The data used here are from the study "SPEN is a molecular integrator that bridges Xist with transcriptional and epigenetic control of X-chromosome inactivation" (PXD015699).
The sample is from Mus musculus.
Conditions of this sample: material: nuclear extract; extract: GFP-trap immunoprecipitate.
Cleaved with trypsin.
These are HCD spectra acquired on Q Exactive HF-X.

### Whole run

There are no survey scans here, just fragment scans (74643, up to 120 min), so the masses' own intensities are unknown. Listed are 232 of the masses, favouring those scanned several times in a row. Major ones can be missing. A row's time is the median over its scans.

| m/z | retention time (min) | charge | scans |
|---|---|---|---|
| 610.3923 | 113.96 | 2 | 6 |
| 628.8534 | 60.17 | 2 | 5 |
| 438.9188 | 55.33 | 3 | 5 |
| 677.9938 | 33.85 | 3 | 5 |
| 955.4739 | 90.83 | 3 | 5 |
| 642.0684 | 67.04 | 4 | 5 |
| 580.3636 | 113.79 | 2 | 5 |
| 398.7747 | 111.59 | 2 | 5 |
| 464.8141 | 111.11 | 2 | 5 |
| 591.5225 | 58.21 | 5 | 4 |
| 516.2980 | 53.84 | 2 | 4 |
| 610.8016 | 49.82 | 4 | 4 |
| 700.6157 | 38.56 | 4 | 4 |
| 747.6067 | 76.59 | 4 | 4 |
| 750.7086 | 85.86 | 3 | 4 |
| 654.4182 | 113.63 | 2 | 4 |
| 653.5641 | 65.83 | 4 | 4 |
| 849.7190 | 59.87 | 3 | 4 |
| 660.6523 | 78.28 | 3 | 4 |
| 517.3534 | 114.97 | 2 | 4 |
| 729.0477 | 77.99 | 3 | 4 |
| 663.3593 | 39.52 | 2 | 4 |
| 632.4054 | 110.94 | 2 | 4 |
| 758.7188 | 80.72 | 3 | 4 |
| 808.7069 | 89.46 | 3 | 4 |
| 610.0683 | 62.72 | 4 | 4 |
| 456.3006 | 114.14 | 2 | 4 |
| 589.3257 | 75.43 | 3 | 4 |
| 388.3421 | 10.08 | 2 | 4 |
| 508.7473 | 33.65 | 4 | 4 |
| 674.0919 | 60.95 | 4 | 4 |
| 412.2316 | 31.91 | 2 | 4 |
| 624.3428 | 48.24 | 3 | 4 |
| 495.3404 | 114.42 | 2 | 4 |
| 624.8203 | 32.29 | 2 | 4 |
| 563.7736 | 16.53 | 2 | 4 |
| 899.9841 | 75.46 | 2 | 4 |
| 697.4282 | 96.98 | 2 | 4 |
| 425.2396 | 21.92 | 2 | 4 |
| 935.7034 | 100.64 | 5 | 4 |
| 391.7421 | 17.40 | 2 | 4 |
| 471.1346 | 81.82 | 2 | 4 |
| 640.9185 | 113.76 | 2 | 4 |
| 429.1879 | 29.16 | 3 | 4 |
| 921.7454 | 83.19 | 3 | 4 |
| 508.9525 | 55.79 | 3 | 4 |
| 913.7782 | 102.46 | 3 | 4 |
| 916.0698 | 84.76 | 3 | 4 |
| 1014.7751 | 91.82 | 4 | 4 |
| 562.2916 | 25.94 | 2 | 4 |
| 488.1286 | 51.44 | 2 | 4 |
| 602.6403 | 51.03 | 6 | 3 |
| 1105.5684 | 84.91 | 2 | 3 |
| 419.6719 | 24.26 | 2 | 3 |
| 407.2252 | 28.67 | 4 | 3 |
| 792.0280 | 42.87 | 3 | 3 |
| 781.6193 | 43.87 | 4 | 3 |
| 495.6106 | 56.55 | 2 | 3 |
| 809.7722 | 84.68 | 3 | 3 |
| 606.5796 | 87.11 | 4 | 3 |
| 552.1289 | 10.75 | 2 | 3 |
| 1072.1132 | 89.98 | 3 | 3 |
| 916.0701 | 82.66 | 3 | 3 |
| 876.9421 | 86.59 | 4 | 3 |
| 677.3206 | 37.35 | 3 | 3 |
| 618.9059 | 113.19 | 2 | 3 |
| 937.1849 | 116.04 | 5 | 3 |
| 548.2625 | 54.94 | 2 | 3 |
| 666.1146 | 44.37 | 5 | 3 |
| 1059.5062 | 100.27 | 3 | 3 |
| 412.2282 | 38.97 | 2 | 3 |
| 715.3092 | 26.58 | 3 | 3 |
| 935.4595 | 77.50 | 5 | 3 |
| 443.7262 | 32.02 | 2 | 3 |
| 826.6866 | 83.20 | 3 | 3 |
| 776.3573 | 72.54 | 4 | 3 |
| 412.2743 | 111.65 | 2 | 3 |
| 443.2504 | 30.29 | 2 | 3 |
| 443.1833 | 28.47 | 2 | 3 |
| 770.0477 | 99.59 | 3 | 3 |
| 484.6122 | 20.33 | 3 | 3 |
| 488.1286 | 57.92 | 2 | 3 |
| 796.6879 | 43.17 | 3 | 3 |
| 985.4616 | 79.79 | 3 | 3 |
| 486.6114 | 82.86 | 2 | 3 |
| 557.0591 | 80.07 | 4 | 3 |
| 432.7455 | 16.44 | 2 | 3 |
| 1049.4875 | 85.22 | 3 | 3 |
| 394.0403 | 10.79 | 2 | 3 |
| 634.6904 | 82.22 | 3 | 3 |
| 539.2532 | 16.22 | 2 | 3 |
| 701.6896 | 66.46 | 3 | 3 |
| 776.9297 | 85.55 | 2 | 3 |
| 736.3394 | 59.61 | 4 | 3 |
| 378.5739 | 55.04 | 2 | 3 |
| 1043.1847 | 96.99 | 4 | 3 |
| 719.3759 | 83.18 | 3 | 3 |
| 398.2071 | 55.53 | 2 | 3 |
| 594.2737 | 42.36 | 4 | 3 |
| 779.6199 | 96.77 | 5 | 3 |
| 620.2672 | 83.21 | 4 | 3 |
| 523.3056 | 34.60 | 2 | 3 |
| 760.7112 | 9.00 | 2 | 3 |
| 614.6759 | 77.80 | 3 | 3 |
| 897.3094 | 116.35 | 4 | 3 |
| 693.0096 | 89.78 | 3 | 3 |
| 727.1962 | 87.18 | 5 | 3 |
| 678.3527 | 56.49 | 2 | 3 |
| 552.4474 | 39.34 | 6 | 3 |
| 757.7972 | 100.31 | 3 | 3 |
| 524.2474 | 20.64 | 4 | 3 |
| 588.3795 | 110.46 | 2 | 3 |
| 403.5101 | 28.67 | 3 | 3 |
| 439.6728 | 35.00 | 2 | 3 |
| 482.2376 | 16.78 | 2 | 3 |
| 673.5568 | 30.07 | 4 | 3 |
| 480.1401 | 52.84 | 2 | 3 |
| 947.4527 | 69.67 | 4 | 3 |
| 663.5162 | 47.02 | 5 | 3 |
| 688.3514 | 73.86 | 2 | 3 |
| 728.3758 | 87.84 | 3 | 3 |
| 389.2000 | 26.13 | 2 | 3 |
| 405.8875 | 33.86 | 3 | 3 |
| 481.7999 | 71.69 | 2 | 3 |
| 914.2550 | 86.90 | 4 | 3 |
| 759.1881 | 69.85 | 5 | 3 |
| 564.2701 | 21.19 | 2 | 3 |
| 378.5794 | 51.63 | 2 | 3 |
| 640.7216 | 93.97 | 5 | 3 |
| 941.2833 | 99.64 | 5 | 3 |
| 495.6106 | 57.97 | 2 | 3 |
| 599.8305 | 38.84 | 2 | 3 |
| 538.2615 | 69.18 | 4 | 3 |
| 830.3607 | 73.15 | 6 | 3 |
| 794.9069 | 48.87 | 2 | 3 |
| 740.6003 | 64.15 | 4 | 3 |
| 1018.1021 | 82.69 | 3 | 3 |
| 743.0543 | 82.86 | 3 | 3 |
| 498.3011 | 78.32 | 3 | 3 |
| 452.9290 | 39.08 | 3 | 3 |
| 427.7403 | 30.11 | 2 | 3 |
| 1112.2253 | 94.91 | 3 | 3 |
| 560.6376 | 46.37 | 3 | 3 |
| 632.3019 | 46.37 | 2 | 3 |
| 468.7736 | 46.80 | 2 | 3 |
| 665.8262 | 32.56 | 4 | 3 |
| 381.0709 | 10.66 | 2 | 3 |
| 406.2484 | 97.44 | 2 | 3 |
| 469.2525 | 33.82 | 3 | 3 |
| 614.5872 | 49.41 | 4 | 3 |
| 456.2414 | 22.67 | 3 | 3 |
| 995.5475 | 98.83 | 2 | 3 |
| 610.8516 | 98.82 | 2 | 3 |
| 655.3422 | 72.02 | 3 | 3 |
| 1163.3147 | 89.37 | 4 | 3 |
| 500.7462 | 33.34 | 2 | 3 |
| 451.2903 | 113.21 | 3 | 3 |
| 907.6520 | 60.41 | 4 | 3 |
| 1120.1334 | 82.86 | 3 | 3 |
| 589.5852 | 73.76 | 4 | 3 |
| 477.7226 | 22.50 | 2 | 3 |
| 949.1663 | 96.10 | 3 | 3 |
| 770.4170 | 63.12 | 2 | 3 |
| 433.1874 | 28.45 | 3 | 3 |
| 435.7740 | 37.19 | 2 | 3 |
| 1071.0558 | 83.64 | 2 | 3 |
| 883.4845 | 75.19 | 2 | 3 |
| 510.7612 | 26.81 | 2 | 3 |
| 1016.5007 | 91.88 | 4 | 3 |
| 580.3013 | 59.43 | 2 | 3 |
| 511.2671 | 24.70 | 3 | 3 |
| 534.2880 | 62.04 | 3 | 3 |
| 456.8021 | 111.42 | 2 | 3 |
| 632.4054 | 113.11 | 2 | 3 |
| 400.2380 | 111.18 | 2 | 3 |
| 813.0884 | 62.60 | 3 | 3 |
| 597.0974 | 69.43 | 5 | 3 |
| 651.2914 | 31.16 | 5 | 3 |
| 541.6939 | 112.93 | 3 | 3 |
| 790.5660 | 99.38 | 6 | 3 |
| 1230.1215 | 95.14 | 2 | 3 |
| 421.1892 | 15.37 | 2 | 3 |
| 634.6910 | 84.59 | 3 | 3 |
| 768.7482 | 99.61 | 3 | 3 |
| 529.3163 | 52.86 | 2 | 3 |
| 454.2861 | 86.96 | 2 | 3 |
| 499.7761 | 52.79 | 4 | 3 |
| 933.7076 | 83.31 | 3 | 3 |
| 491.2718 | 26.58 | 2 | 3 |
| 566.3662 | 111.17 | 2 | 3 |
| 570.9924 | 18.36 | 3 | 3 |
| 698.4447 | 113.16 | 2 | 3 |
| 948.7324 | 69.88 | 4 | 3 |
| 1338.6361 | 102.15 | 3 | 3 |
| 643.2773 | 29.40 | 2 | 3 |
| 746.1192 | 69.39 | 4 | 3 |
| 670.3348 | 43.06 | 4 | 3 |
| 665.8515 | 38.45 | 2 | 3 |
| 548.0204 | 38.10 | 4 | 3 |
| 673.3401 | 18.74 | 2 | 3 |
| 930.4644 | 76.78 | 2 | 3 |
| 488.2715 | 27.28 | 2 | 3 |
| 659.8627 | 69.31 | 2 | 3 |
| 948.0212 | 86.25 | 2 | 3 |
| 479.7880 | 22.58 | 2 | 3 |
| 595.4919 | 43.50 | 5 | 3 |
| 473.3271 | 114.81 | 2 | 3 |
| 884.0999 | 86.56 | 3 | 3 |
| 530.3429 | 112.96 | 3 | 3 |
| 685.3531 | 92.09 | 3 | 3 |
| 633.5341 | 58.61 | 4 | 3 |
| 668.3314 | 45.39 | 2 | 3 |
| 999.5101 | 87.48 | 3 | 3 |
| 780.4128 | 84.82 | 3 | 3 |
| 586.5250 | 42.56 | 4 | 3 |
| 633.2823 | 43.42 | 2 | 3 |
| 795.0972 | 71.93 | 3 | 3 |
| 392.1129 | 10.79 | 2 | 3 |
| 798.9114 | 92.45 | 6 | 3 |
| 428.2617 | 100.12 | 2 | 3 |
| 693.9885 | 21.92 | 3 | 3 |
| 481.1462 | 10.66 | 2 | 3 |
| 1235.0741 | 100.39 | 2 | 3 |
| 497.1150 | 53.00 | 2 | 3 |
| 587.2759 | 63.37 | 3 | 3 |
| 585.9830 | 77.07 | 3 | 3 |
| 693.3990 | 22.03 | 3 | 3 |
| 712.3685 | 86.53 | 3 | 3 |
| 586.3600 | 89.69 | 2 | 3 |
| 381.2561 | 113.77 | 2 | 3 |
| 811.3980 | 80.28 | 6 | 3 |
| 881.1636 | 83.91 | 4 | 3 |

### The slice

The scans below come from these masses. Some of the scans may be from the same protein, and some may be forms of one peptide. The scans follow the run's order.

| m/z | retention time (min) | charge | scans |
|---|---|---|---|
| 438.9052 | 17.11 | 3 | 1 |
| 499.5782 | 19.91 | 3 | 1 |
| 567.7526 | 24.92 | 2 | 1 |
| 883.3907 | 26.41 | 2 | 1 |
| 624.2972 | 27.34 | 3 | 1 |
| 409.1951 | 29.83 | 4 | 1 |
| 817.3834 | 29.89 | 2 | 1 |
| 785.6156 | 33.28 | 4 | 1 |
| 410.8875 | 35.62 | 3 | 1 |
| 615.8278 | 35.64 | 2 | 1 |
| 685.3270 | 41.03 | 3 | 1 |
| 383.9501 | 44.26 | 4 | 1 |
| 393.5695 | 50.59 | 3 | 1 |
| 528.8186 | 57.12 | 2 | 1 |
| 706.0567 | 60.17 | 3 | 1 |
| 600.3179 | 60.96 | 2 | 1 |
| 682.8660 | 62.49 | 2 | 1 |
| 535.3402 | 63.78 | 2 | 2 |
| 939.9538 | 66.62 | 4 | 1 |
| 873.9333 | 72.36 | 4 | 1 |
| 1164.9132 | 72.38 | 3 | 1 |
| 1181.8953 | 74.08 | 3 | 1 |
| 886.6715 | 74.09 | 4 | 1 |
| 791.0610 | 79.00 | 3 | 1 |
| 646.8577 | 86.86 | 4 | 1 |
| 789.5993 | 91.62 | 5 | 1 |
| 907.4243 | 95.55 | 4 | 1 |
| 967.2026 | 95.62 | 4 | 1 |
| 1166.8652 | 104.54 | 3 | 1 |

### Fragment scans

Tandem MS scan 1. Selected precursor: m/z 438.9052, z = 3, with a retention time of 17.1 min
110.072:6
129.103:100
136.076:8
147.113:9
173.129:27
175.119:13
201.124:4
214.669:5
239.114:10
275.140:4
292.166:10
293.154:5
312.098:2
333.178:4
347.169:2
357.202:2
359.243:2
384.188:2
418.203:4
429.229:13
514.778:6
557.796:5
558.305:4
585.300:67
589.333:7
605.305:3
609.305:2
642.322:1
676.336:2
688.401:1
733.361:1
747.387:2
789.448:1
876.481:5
What each peak is: Imm-H = 110.07, y1-H2O = 129.10, y1 = 147.11, a2 = 173.13, b2 = 201.12, y3 = 333.18, y11++ = 557.80, y6 = 589.33, b6-H2O = 609.31, y7 = 688.40, y8 = 789.45, y9 = 876.48
Matches:
* SITHSTVGAKGEK | near certain, 99%

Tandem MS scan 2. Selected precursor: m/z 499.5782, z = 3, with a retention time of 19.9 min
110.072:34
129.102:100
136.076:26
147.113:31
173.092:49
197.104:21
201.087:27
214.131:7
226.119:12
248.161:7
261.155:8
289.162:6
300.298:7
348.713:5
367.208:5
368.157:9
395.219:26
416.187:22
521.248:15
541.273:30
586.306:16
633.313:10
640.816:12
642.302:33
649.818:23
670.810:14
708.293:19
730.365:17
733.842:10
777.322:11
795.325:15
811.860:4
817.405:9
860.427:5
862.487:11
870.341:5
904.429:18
What each peak is: Imm-Y = 136.08, b2-NH3 = 197.10, b2 = 214.13, y3 = 289.16, y8++ = 395.22, b4 = 416.19, y10++ = 541.27, y6-NH3 = 586.31, y12++ = 642.30, b6 = 708.29, b7-H2O = 777.32, b7 = 795.33
Matches:
* GRSDYESVGSR[Methyl]GGR | long shot, 35%

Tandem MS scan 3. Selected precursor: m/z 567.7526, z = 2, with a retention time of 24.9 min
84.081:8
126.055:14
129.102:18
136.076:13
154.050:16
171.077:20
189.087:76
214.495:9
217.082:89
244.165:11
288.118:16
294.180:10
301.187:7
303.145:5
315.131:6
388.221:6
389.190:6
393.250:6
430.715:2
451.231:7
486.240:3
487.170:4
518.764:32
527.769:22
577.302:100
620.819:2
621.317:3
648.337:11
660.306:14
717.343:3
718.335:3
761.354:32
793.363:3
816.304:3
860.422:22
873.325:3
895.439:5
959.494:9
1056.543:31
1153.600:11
What each peak is: -
Matches: unidentified
Seems to contain ions of: SEASSSPPVVTSSSHSR [z=3] - b2 = 217.08, b3 = 288.12, y4 = 486.24, y6 = 660.31, y7 = 761.35, y8 = 860.42, y9 = 959.49, y10 = 1056.54, y11 = 1153.60

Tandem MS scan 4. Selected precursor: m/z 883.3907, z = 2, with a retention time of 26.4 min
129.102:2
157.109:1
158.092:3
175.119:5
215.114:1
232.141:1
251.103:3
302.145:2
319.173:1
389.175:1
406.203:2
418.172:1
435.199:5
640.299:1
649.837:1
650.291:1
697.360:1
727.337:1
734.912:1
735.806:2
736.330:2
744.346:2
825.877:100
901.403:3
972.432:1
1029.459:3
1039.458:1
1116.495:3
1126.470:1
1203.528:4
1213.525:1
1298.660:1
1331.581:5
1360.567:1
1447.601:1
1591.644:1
What each peak is: y1-H2O = 157.11, y1-NH3 = 158.09, y1 = 175.12, y2-NH3 = 215.11, y2 = 232.14, a2 = 251.10, y3-NH3 = 302.15, y3 = 319.17, y4-NH3 = 389.18, y4 = 406.20, b3-NH3 = 418.17, b3 = 435.20, y6 = 640.30, b5 = 650.29, y7 = 727.34, y15++ = 744.35, y16++ = 825.88, y9 = 901.40, y10 = 972.43, y11 = 1029.46, b10 = 1039.46, y12 = 1116.50, b11 = 1126.47, y13 = 1203.53, b12 = 1213.53, y14 = 1331.58, b13 = 1360.57, b14 = 1447.60, b16 = 1591.64
Matches:
* DYRQSSGASSSSFSSGR | near certain, 99%

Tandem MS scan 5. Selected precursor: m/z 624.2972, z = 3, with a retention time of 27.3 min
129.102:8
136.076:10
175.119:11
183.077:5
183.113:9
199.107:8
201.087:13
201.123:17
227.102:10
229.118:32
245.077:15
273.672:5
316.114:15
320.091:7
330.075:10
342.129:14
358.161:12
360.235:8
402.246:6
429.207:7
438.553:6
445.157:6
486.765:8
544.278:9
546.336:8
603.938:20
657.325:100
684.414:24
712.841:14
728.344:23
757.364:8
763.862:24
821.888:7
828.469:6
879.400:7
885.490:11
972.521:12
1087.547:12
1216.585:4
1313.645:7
What each peak is: y1 = 175.12, internal-EA-H2O = 183.08, internal-EP-CO = 199.11, internal-EA = 201.09, a2 = 201.12, internal-EP = 227.10, b2 = 229.12, internal-DE = 245.08, internal-DEA = 316.11, internal-PED = 342.13, b3 = 358.16, y3 = 402.25, internal-DEAE = 445.16, y10++ = 486.77, y11++ = 544.28, y13++ = 657.33, y6 = 684.41, y14-H2O++ = 712.84, y15++ = 757.36, y16++ = 821.89, y8 = 828.47, y17++ = 879.40, y9 = 885.49, y10 = 972.52, y11 = 1087.55, y12 = 1216.59, y13 = 1313.65
Matches:
* LDEAEPEDSGGSPGKVQR | near certain, 99%

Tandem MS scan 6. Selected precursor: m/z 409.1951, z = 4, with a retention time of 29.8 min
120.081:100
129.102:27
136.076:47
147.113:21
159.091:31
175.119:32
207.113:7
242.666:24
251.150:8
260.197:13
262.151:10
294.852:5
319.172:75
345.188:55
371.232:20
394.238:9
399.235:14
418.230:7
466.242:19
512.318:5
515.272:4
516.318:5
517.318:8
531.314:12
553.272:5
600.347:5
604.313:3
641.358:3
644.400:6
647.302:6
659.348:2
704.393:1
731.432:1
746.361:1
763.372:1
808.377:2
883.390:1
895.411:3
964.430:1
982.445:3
What each peak is: Imm-F = 120.08, Imm-Y = 136.08, Imm-W = 159.09, y1 = 175.12, y2 = 262.15, y3 = 319.17, y4 = 466.24, y5 = 553.27
Matches:
* WSKDKDAYSSFGSR | very likely, 90%

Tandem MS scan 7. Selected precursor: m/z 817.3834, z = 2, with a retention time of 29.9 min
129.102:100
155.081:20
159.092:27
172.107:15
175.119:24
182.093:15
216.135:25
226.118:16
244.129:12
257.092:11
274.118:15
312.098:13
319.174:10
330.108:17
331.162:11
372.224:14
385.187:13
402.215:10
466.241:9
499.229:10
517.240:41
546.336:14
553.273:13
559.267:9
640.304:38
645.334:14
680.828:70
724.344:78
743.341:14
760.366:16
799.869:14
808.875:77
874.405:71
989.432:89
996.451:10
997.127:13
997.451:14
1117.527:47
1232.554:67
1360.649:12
Same neutral mass as scan 6, at another charge and at about the same time. Recurring here: that scan's y1, y3, y4 and y5.
What each peak is: Imm-W = 159.09, y1 = 175.12, internal-SK = 216.14, internal-KD = 244.13, b2 = 274.12, y3 = 319.17, internal-SKD = 331.16, internal-KDK = 372.22, b3-NH3 = 385.19, b3 = 402.22, y4 = 466.24, b4-H2O = 499.23, b4 = 517.24, y5 = 553.27, y10++ = 559.27, y6 = 640.30, b5 = 645.33, y12++ = 680.83, y13++ = 724.34, b6-NH3 = 743.34, b6 = 760.37, precursor-NH3++ = 808.88, y8 = 874.41, y9 = 989.43, y10 = 1117.53, y11 = 1232.55, y12 = 1360.65
Matches:
* WSKDKDAYSSFGSR | near certain, 99%

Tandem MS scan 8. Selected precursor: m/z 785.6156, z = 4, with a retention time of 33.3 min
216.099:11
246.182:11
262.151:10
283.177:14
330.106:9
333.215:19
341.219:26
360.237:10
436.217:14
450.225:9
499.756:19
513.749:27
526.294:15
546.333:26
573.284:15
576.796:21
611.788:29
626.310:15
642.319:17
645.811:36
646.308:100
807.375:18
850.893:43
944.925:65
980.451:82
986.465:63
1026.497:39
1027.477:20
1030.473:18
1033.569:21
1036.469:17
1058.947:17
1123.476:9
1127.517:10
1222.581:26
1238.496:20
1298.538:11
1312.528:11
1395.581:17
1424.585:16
What each peak is: -
Matches: no reliable match

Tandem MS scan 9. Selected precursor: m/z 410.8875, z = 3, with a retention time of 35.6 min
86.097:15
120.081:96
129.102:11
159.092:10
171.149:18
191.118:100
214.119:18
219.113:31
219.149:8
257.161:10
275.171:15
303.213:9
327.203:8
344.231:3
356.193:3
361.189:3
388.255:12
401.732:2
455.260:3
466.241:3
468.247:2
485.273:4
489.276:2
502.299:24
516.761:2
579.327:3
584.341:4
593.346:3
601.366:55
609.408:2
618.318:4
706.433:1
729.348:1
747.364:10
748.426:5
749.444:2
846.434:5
What each peak is: Imm-W = 159.09, a2 = 171.15, y2 = 303.21, y4 = 489.28, y8++ = 516.76, y5 = 618.32, y6-H2O = 729.35, y6 = 747.36, y7 = 846.43
Matches:
* VVWVEEADKR | very likely, 90%

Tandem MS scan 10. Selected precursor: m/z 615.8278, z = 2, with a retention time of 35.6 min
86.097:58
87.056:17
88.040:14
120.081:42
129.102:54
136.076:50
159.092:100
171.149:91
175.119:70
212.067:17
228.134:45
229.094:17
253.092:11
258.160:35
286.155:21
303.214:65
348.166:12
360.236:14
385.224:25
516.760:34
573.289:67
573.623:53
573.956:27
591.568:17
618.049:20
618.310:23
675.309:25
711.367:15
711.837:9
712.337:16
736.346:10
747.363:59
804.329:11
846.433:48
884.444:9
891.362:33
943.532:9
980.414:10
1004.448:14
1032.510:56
The same neutral mass as scan 9, at another charge and at about the same time. The peaks in common include scan 9's y2, y6, y7 and y8++.
What each peak is: Imm-D = 88.04, Imm-W = 159.09, a2 = 171.15, y1 = 175.12, internal-VW-CO = 258.16, internal-VW = 286.16, y2 = 303.21, b3 = 385.22, y8++ = 516.76, y6 = 747.36, y7 = 846.43, y8 = 1032.51
Matches:
* VVWVEEADKR | near certain, 99%

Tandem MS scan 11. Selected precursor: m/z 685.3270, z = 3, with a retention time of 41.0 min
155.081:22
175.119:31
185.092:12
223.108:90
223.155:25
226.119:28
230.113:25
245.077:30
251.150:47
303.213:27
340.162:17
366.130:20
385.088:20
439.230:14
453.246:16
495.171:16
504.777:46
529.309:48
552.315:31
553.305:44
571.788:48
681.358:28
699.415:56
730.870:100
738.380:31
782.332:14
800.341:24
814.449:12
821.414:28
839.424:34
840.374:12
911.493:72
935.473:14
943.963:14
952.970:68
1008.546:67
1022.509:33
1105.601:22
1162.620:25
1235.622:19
What each peak is: a2 = 223.11, y2 = 303.21, internal-PQN = 340.16, b3 = 366.13, internal-VPQN = 439.23, b4 = 495.17, y13++ = 730.87, y8 = 935.47, y9 = 1022.51, y11 = 1235.62
Matches:
* SYDEVPQNVSSDESTLRK | very likely, 90%

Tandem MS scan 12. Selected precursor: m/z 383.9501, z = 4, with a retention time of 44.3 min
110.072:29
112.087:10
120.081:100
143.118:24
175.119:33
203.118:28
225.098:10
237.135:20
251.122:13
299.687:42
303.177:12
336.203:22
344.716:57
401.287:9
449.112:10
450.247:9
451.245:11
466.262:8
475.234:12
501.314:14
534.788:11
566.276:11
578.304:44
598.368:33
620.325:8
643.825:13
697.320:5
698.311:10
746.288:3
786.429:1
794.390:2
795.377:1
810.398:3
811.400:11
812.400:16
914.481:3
What each peak is: Imm-H = 110.07, Imm-R-NH3 = 112.09, Imm-F = 120.08, y1 = 175.12, internal-SH = 225.10, y5-NH3++ = 336.20, y5++ = 344.72, y7++ = 466.26, y8++ = 534.79, y9++ = 578.30, y10++ = 643.83, y6-NH3 = 786.43, y7-NH3 = 914.48
Matches:
* VFMSHQDLRFPR | near certain, 99%

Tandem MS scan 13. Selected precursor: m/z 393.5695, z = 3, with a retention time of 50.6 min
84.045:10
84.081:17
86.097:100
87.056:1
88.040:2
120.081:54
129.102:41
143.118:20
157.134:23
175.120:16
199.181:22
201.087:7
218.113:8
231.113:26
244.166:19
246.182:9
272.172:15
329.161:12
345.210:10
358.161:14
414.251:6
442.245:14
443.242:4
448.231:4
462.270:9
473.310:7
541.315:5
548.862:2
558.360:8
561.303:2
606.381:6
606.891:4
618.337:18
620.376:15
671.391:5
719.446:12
What each peak is: Imm-Q-NH3 = 84.05, Imm-K-NH3 = 84.08, Imm-L/I = 86.10, Imm-F = 120.08, y1-H2O = 129.10, y2 = 244.17, b3-H2O = 329.16, y3 = 345.21, b4-H2O = 442.25, y4 = 473.31, b5-H2O = 541.32, y5 = 620.38, y6 = 719.45
Matches:
* QFAIVFKTPK | very likely, 95%

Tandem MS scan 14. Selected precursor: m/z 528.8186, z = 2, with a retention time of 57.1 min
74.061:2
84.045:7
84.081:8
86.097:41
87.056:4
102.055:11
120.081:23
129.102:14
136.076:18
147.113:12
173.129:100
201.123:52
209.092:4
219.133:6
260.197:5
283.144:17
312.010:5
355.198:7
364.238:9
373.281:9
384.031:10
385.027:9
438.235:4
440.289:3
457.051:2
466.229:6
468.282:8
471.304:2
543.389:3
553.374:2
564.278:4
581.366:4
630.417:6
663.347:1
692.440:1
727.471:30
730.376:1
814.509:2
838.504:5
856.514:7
What each peak is: Imm-E-H2O = 84.05, Imm-K-NH3 = 84.08, Imm-L/I = 86.10, Imm-E = 102.06, y1-H2O = 129.10, y1 = 147.11, a2 = 173.13, b2 = 201.12, y2 = 260.20, internal-PSGI = 355.20, y7++ = 364.24, y3 = 373.28, internal-PSGIL = 468.28, y5 = 543.39, internal-PSGILL = 581.37, y6 = 630.42, y7 = 727.47, y8-H2O = 838.50, y8 = 856.51
Matches:
* SLEPSGILLK | near certain, 99%

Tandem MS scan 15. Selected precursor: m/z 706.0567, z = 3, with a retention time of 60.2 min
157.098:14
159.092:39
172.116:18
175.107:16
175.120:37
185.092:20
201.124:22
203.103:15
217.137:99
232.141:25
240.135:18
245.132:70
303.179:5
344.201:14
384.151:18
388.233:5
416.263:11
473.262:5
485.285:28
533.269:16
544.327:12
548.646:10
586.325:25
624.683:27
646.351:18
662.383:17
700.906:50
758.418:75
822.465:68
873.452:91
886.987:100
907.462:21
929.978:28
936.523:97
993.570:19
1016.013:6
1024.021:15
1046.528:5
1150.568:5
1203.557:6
What each peak is: y1 = 175.12, internal-SL = 201.12, a2 = 217.14, b2 = 245.13, b3 = 344.20, y16+++ = 624.68, y17+++ = 662.38, y12++ = 700.91, y13++ = 758.42, y14++ = 822.47, y15++ = 886.99, y16++ = 936.52
Matches:
* MLVEKDASLERPIQFALR | very likely, 90%

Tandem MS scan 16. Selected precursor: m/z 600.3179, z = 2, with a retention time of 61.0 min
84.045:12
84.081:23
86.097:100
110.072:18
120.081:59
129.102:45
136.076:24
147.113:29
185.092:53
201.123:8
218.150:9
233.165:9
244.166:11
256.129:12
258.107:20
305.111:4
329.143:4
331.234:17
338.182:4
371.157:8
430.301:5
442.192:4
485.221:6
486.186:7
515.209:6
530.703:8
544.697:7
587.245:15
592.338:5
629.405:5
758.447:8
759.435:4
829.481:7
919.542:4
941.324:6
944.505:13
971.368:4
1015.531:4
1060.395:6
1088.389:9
What each peak is: Imm-E-H2O = 84.05, Imm-K-NH3 = 84.08, Imm-L/I = 86.10, y1-H2O = 129.10, y1 = 147.11, b2 = 185.09, y2-NH3 = 201.12, y2 = 218.15, b3 = 256.13, internal-EQ = 258.11, y3 = 331.23, b4 = 371.16, y4 = 430.30, b5 = 442.19, y6 = 629.41, y7 = 758.45, y8 = 829.48, y9 = 944.51, y10 = 1015.53
Matches:
* [Acetyl]-AAADAEQAVLAK | near certain, 99%

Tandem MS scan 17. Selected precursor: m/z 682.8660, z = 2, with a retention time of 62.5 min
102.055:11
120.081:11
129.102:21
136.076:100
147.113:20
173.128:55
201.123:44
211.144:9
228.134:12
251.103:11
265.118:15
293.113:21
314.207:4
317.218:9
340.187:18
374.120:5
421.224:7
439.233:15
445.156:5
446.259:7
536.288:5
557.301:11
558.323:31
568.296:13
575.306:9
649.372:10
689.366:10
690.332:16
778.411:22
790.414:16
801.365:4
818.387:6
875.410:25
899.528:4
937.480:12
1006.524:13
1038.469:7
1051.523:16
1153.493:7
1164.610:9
What each peak is: Imm-F = 120.08, y1-H2O = 129.10, y1 = 147.11, a2 = 173.13, b2 = 201.12, b3 = 314.21, y5 = 558.32, y6 = 689.37, y7 = 790.41, y8 = 937.48, y9 = 1051.52, y10 = 1164.61
Matches:
* TVINFTMPNTVK | near certain, 99%

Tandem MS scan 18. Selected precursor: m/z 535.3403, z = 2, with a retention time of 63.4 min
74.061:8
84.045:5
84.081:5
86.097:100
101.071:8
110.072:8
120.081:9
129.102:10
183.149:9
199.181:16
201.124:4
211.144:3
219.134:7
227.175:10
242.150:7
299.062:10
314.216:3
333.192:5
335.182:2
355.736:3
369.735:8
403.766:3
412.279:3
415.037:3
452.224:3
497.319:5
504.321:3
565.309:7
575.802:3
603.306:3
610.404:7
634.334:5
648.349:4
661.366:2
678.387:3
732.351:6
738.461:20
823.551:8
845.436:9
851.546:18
What each peak is: Imm-Q-NH3 = 84.05, Imm-L/I = 86.10, Imm-Q = 101.07, internal-LL-CO = 199.18, y2-H2O = 201.12, y2 = 219.13, internal-LL = 227.18, internal-LQ = 242.15, b6++ = 369.74, b4 = 497.32, b5 = 610.40, b6 = 738.46, a7 = 823.55, b7 = 851.55
Matches:
* LRQVLQLLS | very likely, 95%

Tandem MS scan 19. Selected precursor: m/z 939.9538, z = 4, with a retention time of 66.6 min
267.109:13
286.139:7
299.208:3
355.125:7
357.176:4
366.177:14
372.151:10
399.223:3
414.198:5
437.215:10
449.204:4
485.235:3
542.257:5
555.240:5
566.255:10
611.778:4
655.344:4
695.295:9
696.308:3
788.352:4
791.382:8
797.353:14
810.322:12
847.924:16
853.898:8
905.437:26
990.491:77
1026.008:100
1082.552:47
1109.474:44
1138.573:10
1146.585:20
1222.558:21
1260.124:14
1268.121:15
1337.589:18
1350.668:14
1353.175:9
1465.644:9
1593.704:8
What each peak is: b2 = 267.11, internal-GLD = 286.14, internal-LDQ = 357.18, b3 = 366.18, internal-DQQ = 372.15, internal-LGLD = 399.22, internal-GLDQ = 414.20, b4 = 437.22, internal-LDQQ = 485.24, b10++ = 555.24, b5 = 566.26, b11++ = 611.78, b6 = 695.30, b14-H2O++ = 788.35, y16++ = 791.38, b14++ = 797.35, b7 = 810.32, y17++ = 847.92, b15++ = 853.90, y18++ = 905.44, y20++ = 990.49, y21++ = 1026.01, y22++ = 1082.55, b10 = 1109.47, y23++ = 1146.59, b11 = 1222.56, y25++ = 1268.12, b12 = 1337.59, y27++ = 1353.18, b13 = 1465.64, b14 = 1593.70
Matches:
* [Acetyl]-SHVAEEDELGLDQQLAGLDLTSRDSQSGGSTASKGR | very likely, 90%

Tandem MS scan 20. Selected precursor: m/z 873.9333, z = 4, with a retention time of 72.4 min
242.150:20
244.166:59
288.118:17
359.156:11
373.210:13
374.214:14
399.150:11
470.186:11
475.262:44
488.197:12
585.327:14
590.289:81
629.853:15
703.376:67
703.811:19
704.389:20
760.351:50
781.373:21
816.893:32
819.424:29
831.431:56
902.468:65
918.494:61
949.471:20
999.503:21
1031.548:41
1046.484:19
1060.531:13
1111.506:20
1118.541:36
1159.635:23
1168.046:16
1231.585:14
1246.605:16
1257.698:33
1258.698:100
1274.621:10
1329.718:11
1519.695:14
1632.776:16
What each peak is: internal-LQ = 242.15, internal-SEA = 288.12, y3 = 374.21, y4 = 475.26, b5 = 585.33, y5 = 590.29, y6 = 703.38, y27++++ = 781.37, b7 = 819.42, y7 = 831.43, y8 = 902.47, b8 = 918.49, y18++ = 1046.48, y10 = 1118.54, b10 = 1159.64, y11 = 1246.61
Matches:
* LEKDVYAVLQLEAEEKEMQQSEAQIDTAQR | very likely, 90%

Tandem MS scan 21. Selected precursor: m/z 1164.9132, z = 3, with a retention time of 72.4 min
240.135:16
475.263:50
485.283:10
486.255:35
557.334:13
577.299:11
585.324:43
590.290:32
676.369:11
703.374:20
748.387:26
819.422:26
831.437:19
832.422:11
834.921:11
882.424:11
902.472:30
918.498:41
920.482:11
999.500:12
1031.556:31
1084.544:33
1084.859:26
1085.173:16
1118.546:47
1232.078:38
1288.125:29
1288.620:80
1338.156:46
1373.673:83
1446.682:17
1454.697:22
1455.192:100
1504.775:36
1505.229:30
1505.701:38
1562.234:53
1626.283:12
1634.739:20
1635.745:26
Same neutral mass as scan 20, in a different charge state and at about the same time. The peaks in common include scan 20's b7, b8, y4, y5, y6, y7, y8 and y10.
What each peak is: y4 = 475.26, b4 = 486.26, b5 = 585.32, y5 = 590.29, y6 = 703.37, b6 = 748.39, b7 = 819.42, y7 = 831.44, y8 = 902.47, b8 = 918.50, y10 = 1118.55, y22++ = 1288.13, y22++ isotope = 1288.62, y25++ = 1454.70, y13 = 1505.70, y14 = 1634.74, y14 isotope = 1635.75
Matches:
* LEKDVYAVLQLEAEEKEMQQSEAQIDTAQR | very likely, 90%

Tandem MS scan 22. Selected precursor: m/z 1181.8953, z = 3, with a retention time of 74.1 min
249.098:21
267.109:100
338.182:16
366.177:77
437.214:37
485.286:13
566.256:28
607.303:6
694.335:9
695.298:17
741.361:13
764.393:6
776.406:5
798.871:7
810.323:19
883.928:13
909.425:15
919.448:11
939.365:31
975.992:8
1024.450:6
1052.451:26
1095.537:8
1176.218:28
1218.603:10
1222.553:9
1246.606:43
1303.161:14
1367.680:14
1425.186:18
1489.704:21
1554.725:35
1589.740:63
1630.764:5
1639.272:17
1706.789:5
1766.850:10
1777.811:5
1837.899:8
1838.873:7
Against scan 19, this peptide measures about 213.12 Da lighter. Recurring here: scan 19's b2, b3, b4, b5, b6, b7 and b11. Shifted by that mass, divided by the ion's charge: scan 19's y17++ to 741.36 (y15++ here), y18++ to 798.87 (y16++ here), y20++ to 883.93 (y18++ here), y21++ to 919.45 (y19++ here), y22++ to 975.99 (y20++ here).
What each peak is: b2-H2O = 249.10, b2 = 267.11, a3 = 338.18, b3 = 366.18, b4 = 437.21, b5 = 566.26, y7 = 607.30, y8 = 694.34, b6 = 695.30, y15++ = 741.36, y16++ = 798.87, b7 = 810.32, y18++ = 883.93, y10 = 909.43, y19++ = 919.45, b8 = 939.37, y20++ = 975.99, y11 = 1024.45, b9 = 1052.45, y22-NH3++ = 1095.54, precursor-NH3+++ = 1176.22, b11 = 1222.55, y25++ = 1246.61, y26++ = 1303.16, y27++ = 1367.68, y28++ = 1425.19, y29++ = 1489.70, y31++ = 1589.74, y32-NH3++ = 1630.76, y32++ = 1639.27, b15 = 1706.79, y18 = 1766.85, b16 = 1777.81, y19 = 1837.90
Matches:
* [Acetyl]-SHVAEEDELGLDQQLAGLDLTSRDSQSGGSTASK | near certain, 99%

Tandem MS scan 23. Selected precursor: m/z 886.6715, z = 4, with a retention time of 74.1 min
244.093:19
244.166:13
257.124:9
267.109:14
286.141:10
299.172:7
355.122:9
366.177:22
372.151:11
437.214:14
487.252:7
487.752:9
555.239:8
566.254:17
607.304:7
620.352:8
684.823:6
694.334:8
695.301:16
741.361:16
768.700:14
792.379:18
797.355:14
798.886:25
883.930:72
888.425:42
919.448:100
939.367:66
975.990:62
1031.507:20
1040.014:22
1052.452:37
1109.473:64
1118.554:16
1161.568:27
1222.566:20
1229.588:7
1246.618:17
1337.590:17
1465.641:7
The same neutral mass as scan 22, at another charge and at about the same time. The peaks in common include scan 22's y7, y8, y15++, y16++, y18++, y19++, y20++ and y25++.
What each peak is: internal-DQ = 244.09, internal-QQ = 257.12, b2 = 267.11, internal-GLD = 286.14, b3 = 366.18, internal-DQQ = 372.15, b4 = 437.21, b10++ = 555.24, b5 = 566.25, y7 = 607.30, y14++ = 684.82, y8 = 694.33, b6 = 695.30, y15++ = 741.36, b14++ = 797.36, y16++ = 798.89, y18++ = 883.93, y19++ = 919.45, b8 = 939.37, y20++ = 975.99, y21-NH3++ = 1031.51, y21++ = 1040.01, b9 = 1052.45, b10 = 1109.47, y23++ = 1161.57, b11 = 1222.57, y25++ = 1246.62, b12 = 1337.59, b13 = 1465.64
Matches:
* [Acetyl]-SHVAEEDELGLDQQLAGLDLTSRDSQSGGSTASK | near certain, 99%

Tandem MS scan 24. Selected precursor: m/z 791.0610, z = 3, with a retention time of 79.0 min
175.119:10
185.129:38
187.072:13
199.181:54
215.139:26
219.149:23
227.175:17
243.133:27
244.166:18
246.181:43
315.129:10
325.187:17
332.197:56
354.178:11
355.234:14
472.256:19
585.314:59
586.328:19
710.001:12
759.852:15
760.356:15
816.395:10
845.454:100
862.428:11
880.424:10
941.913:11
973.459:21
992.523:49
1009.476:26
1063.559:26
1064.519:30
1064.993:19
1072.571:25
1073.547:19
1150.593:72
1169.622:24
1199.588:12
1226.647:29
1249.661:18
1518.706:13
What each peak is: a2 = 199.18, b2 = 227.18, y2 = 246.18, internal-GEQ = 315.13, b3 = 355.23, y12++ = 759.85, y12++ isotope = 760.36, y13++ = 816.40, y14++ = 880.42, y16++ = 973.46, y9 = 1199.59, y12 = 1518.71
Matches:
* LIQAGEQLGFDYGERFWDVK | very likely, 90%
Probable co-eluting peptide: ALFVSAFPQQLTMK [z=2] - b2 = 185.13, b3 = 332.20, y7 = 845.45, y8 = 992.52, y9 = 1063.56, y10 = 1150.59, y11 = 1249.66

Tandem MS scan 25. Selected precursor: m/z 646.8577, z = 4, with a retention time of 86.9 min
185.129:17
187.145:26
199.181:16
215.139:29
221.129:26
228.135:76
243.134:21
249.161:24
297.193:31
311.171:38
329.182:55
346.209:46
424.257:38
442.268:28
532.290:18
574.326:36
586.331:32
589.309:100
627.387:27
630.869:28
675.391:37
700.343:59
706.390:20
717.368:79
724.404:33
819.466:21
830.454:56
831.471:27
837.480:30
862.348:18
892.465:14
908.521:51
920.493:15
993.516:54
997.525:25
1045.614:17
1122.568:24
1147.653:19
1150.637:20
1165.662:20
What each peak is: internal-LA = 185.13, internal-TL-CO = 187.15, internal-TL = 215.14, b2 = 228.14, internal-LE = 243.13, internal-PAK = 297.19, b3-H2O = 311.17, b3 = 329.18, y3 = 346.21, b4-H2O = 424.26, b4 = 442.27, y4 = 532.29, b12-H2O++ = 574.33, y5 = 589.31, b13-H2O++ = 630.87, b14++ = 675.39, y6-NH3 = 700.34, y6 = 717.37, y7 = 830.45, y8 = 993.52, y9 = 1122.57, b12-H2O = 1147.65, b12 = 1165.66
Matches:
* VQTLPAKPSAATLALEYLQGWAQK | near certain, 99%

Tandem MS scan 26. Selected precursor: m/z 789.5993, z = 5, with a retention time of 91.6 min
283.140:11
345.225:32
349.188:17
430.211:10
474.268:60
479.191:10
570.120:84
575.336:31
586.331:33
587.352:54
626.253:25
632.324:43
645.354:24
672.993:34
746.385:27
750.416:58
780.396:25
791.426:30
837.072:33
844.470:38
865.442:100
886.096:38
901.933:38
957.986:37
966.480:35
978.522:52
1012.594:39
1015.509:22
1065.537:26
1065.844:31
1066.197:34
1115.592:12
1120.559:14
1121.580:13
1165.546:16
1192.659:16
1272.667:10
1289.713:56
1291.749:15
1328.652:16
What each peak is: y3 = 345.23, y4 = 474.27, internal-PDEH = 479.19, b9++ = 575.34, y5 = 587.35, internal-PDEHF = 626.25, y11++ = 645.35, y6 = 750.42, y7 = 865.44, b14++ = 901.93, y16++ = 957.99, y8 = 978.52, b8 = 1012.59, b16++ = 1015.51, b26+++ = 1065.54, y19-NH3++ = 1120.56, y10 = 1192.66, y11 = 1289.71
Matches:
* TRQTWLLLHMYDEDKVPDEHFPTLLDYLEGLR | very likely, 90%

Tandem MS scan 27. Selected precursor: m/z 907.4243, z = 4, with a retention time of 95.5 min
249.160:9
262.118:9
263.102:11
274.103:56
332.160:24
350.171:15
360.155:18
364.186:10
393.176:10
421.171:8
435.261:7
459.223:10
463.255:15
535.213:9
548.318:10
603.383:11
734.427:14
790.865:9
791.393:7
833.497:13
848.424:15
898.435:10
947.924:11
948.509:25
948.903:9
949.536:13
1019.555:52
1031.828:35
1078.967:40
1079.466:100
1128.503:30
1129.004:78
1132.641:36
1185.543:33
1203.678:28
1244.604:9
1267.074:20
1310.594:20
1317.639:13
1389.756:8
What each peak is: b3 = 274.10, internal-PDF = 360.16, a4 = 393.18, b4 = 421.17, internal-PDFV = 459.22, b5 = 535.21, y5 = 603.38, y6 = 734.43, y7 = 833.50, y8 = 948.51, y9 = 1019.56, y10 = 1132.64, y11 = 1203.68, y23++ = 1317.64, y12 = 1389.76
Matches:
* SADFNPDFVFTEKEGMYDGSWALADVMSQLKK | very likely, 90%

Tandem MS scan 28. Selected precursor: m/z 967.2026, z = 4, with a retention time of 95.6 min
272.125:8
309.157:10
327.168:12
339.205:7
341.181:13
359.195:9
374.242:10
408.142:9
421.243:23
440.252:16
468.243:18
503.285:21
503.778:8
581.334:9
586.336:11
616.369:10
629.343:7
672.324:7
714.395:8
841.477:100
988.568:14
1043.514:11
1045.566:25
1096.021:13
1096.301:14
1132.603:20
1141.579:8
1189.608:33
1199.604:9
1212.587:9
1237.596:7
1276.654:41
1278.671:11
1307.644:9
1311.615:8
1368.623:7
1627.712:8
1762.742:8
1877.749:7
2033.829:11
What each peak is: internal-GVD = 272.13, internal-PQI = 339.21, b4-H2O = 341.18, b4 = 359.20, y3 = 374.24, internal-YDE = 408.14, y7++ = 421.24, b5-H2O = 440.25, internal-PQIE = 468.24, y4 = 503.29, internal-PQIEI = 581.33, y5 = 616.37, y7 = 841.48, y9 = 1045.57, y10 = 1132.60, y11 = 1189.61, b13 = 1276.65
Matches:
* GTISVGVDATDLFDRYDEEYEDVSGSGFPQIEINK | very likely, 90%

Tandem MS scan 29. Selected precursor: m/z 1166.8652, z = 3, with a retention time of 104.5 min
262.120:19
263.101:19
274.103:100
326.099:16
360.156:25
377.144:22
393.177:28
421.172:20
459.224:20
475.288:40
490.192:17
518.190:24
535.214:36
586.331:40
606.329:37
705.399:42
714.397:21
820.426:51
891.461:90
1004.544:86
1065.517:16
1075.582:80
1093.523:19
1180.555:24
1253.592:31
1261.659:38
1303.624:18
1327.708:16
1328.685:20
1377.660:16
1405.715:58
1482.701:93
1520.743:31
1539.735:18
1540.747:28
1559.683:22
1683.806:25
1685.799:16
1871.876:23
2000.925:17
Relative to scan 27, this peptide measures about 128.09 Da lighter. Shared peaks include that scan's b3, b4 and b5. Shifted by that mass: that scan's y5 to 475.29 (y4 here), y6 to 606.33 (y5 here), y7 to 705.40 (y6 here), y8 to 820.43 (y7 here), y9 to 891.46 (y8 here).
What each peak is: internal-FN = 262.12, internal-DF = 263.10, b3 = 274.10, internal-PDF = 360.16, internal-DFN = 377.14, a4 = 393.18, b4 = 421.17, internal-PDFV = 459.22, y4 = 475.29, b5-NH3 = 518.19, b5 = 535.21, y5 = 606.33, y6 = 705.40, y7 = 820.43, y8 = 891.46, y9 = 1004.54, y10 = 1075.58, y22++ = 1253.59, y11 = 1261.66, y13 = 1405.72, y26++ = 1482.70, y14 = 1520.74, y15 = 1683.81, y17 = 1871.88, y18 = 2000.93
Matches:
* SADFNPDFVFTEKEGMYDGSWALADVMSQLK | near certain, 99%

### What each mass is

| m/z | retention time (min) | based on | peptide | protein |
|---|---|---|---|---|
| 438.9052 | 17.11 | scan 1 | SITHSTVGAKGEK | Ehmt1 |
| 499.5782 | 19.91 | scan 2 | GRSDYESVGSR[Methyl]GGR (only a guess) | D1Pas1, if the peptide is right |
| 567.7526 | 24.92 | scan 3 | not assigned | - |
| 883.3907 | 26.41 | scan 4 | DYRQSSGASSSSFSSGR | D1Pas1 |
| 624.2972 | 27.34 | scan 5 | LDEAEPEDSGGSPGKVQR | Chlsn |
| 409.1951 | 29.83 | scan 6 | WSKDKDAYSSFGSR | D1Pas1 |
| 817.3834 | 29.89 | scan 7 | WSKDKDAYSSFGSR | D1Pas1 |
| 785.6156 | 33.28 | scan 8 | not assigned | - |
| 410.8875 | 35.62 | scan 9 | VVWVEEADKR | D1Pas1 |
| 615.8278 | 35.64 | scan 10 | VVWVEEADKR | D1Pas1 |
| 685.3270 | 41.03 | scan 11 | SYDEVPQNVSSDESTLRK | Pphln1-ps1 |
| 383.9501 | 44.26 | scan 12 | VFMSHQDLRFPR | Ehmt1 |
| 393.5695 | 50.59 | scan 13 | QFAIVFKTPK | Nfkb1 |
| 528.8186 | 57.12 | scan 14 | SLEPSGILLK | Arhgap21 |
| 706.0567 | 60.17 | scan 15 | MLVEKDASLERPIQFALR | Pphln1-ps1 |
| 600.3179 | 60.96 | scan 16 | [Acetyl]-AAADAEQAVLAK | Ehmt1 |
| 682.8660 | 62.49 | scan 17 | TVINFTMPNTVK | Ddx27 |
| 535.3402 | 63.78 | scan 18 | LRQVLQLLS | Chlsn |
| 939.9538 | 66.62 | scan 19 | [Acetyl]-SHVAEEDELGLDQQLAGLDLTSRDSQSGGSTASKGR | D1Pas1 |
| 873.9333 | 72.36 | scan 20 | LEKDVYAVLQLEAEEKEMQQSEAQIDTAQR | Ddx27 |
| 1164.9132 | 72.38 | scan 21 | LEKDVYAVLQLEAEEKEMQQSEAQIDTAQR | Ddx27 |
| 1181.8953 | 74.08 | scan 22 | [Acetyl]-SHVAEEDELGLDQQLAGLDLTSRDSQSGGSTASK | D1Pas1 |
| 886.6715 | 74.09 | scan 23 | [Acetyl]-SHVAEEDELGLDQQLAGLDLTSRDSQSGGSTASK | D1Pas1 |
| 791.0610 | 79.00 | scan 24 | LIQAGEQLGFDYGERFWDVK | Ehmt1 |
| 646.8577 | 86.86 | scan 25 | VQTLPAKPSAATLALEYLQGWAQK | Chlsn |
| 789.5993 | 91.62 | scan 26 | TRQTWLLLHMYDEDKVPDEHFPTLLDYLEGLR | Chlsn |
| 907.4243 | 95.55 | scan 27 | SADFNPDFVFTEKEGMYDGSWALADVMSQLKK | Ddx27 |
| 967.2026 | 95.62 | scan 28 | GTISVGVDATDLFDRYDEEYEDVSGSGFPQIEINK | Dnajc11 |
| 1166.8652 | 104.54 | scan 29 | SADFNPDFVFTEKEGMYDGSWALADVMSQLK | Ddx27 |

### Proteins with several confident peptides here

- Scans 1, 12, 16 and 24: 4 peptides of Histone-lysine N-methyltransferase EHMT1 (Ehmt1, Q5DW34). These scans cover residues 2-13, 316-328, 1210-1221 and 1229-1248 of its 1296 residues.
- Scans 4, 6, 7, 9, 10, 19, 22 and 23: 5 peptides of Putative ATP-dependent RNA helicase Pl10 (D1Pas1, P16381). These scans cover residues 2-37, 60-73, 418-427 and 599-615 of its 660 residues. Scan 2 may belong here too.
- Scans 5, 18, 25 and 26: 4 peptides of Cholesin (Chlsn, Q9CXL3). These scans cover residues 88-111, 120-151 and 169-195 of its 195 residues.
- Scans 11 and 15: 2 peptides of Periphilin-1 C-terminal domain-containing protein (Pphln1-ps1, Q9CZ70). These scans cover residues 26-43 and 269-286 of its 312 residues.
- Scans 17, 20, 21, 27 and 29: 4 peptides of Probable ATP-dependent RNA helicase DDX27 (Ddx27, Q921N6). These scans cover residues 48-79, 500-511 and 572-601 of its 760 residues.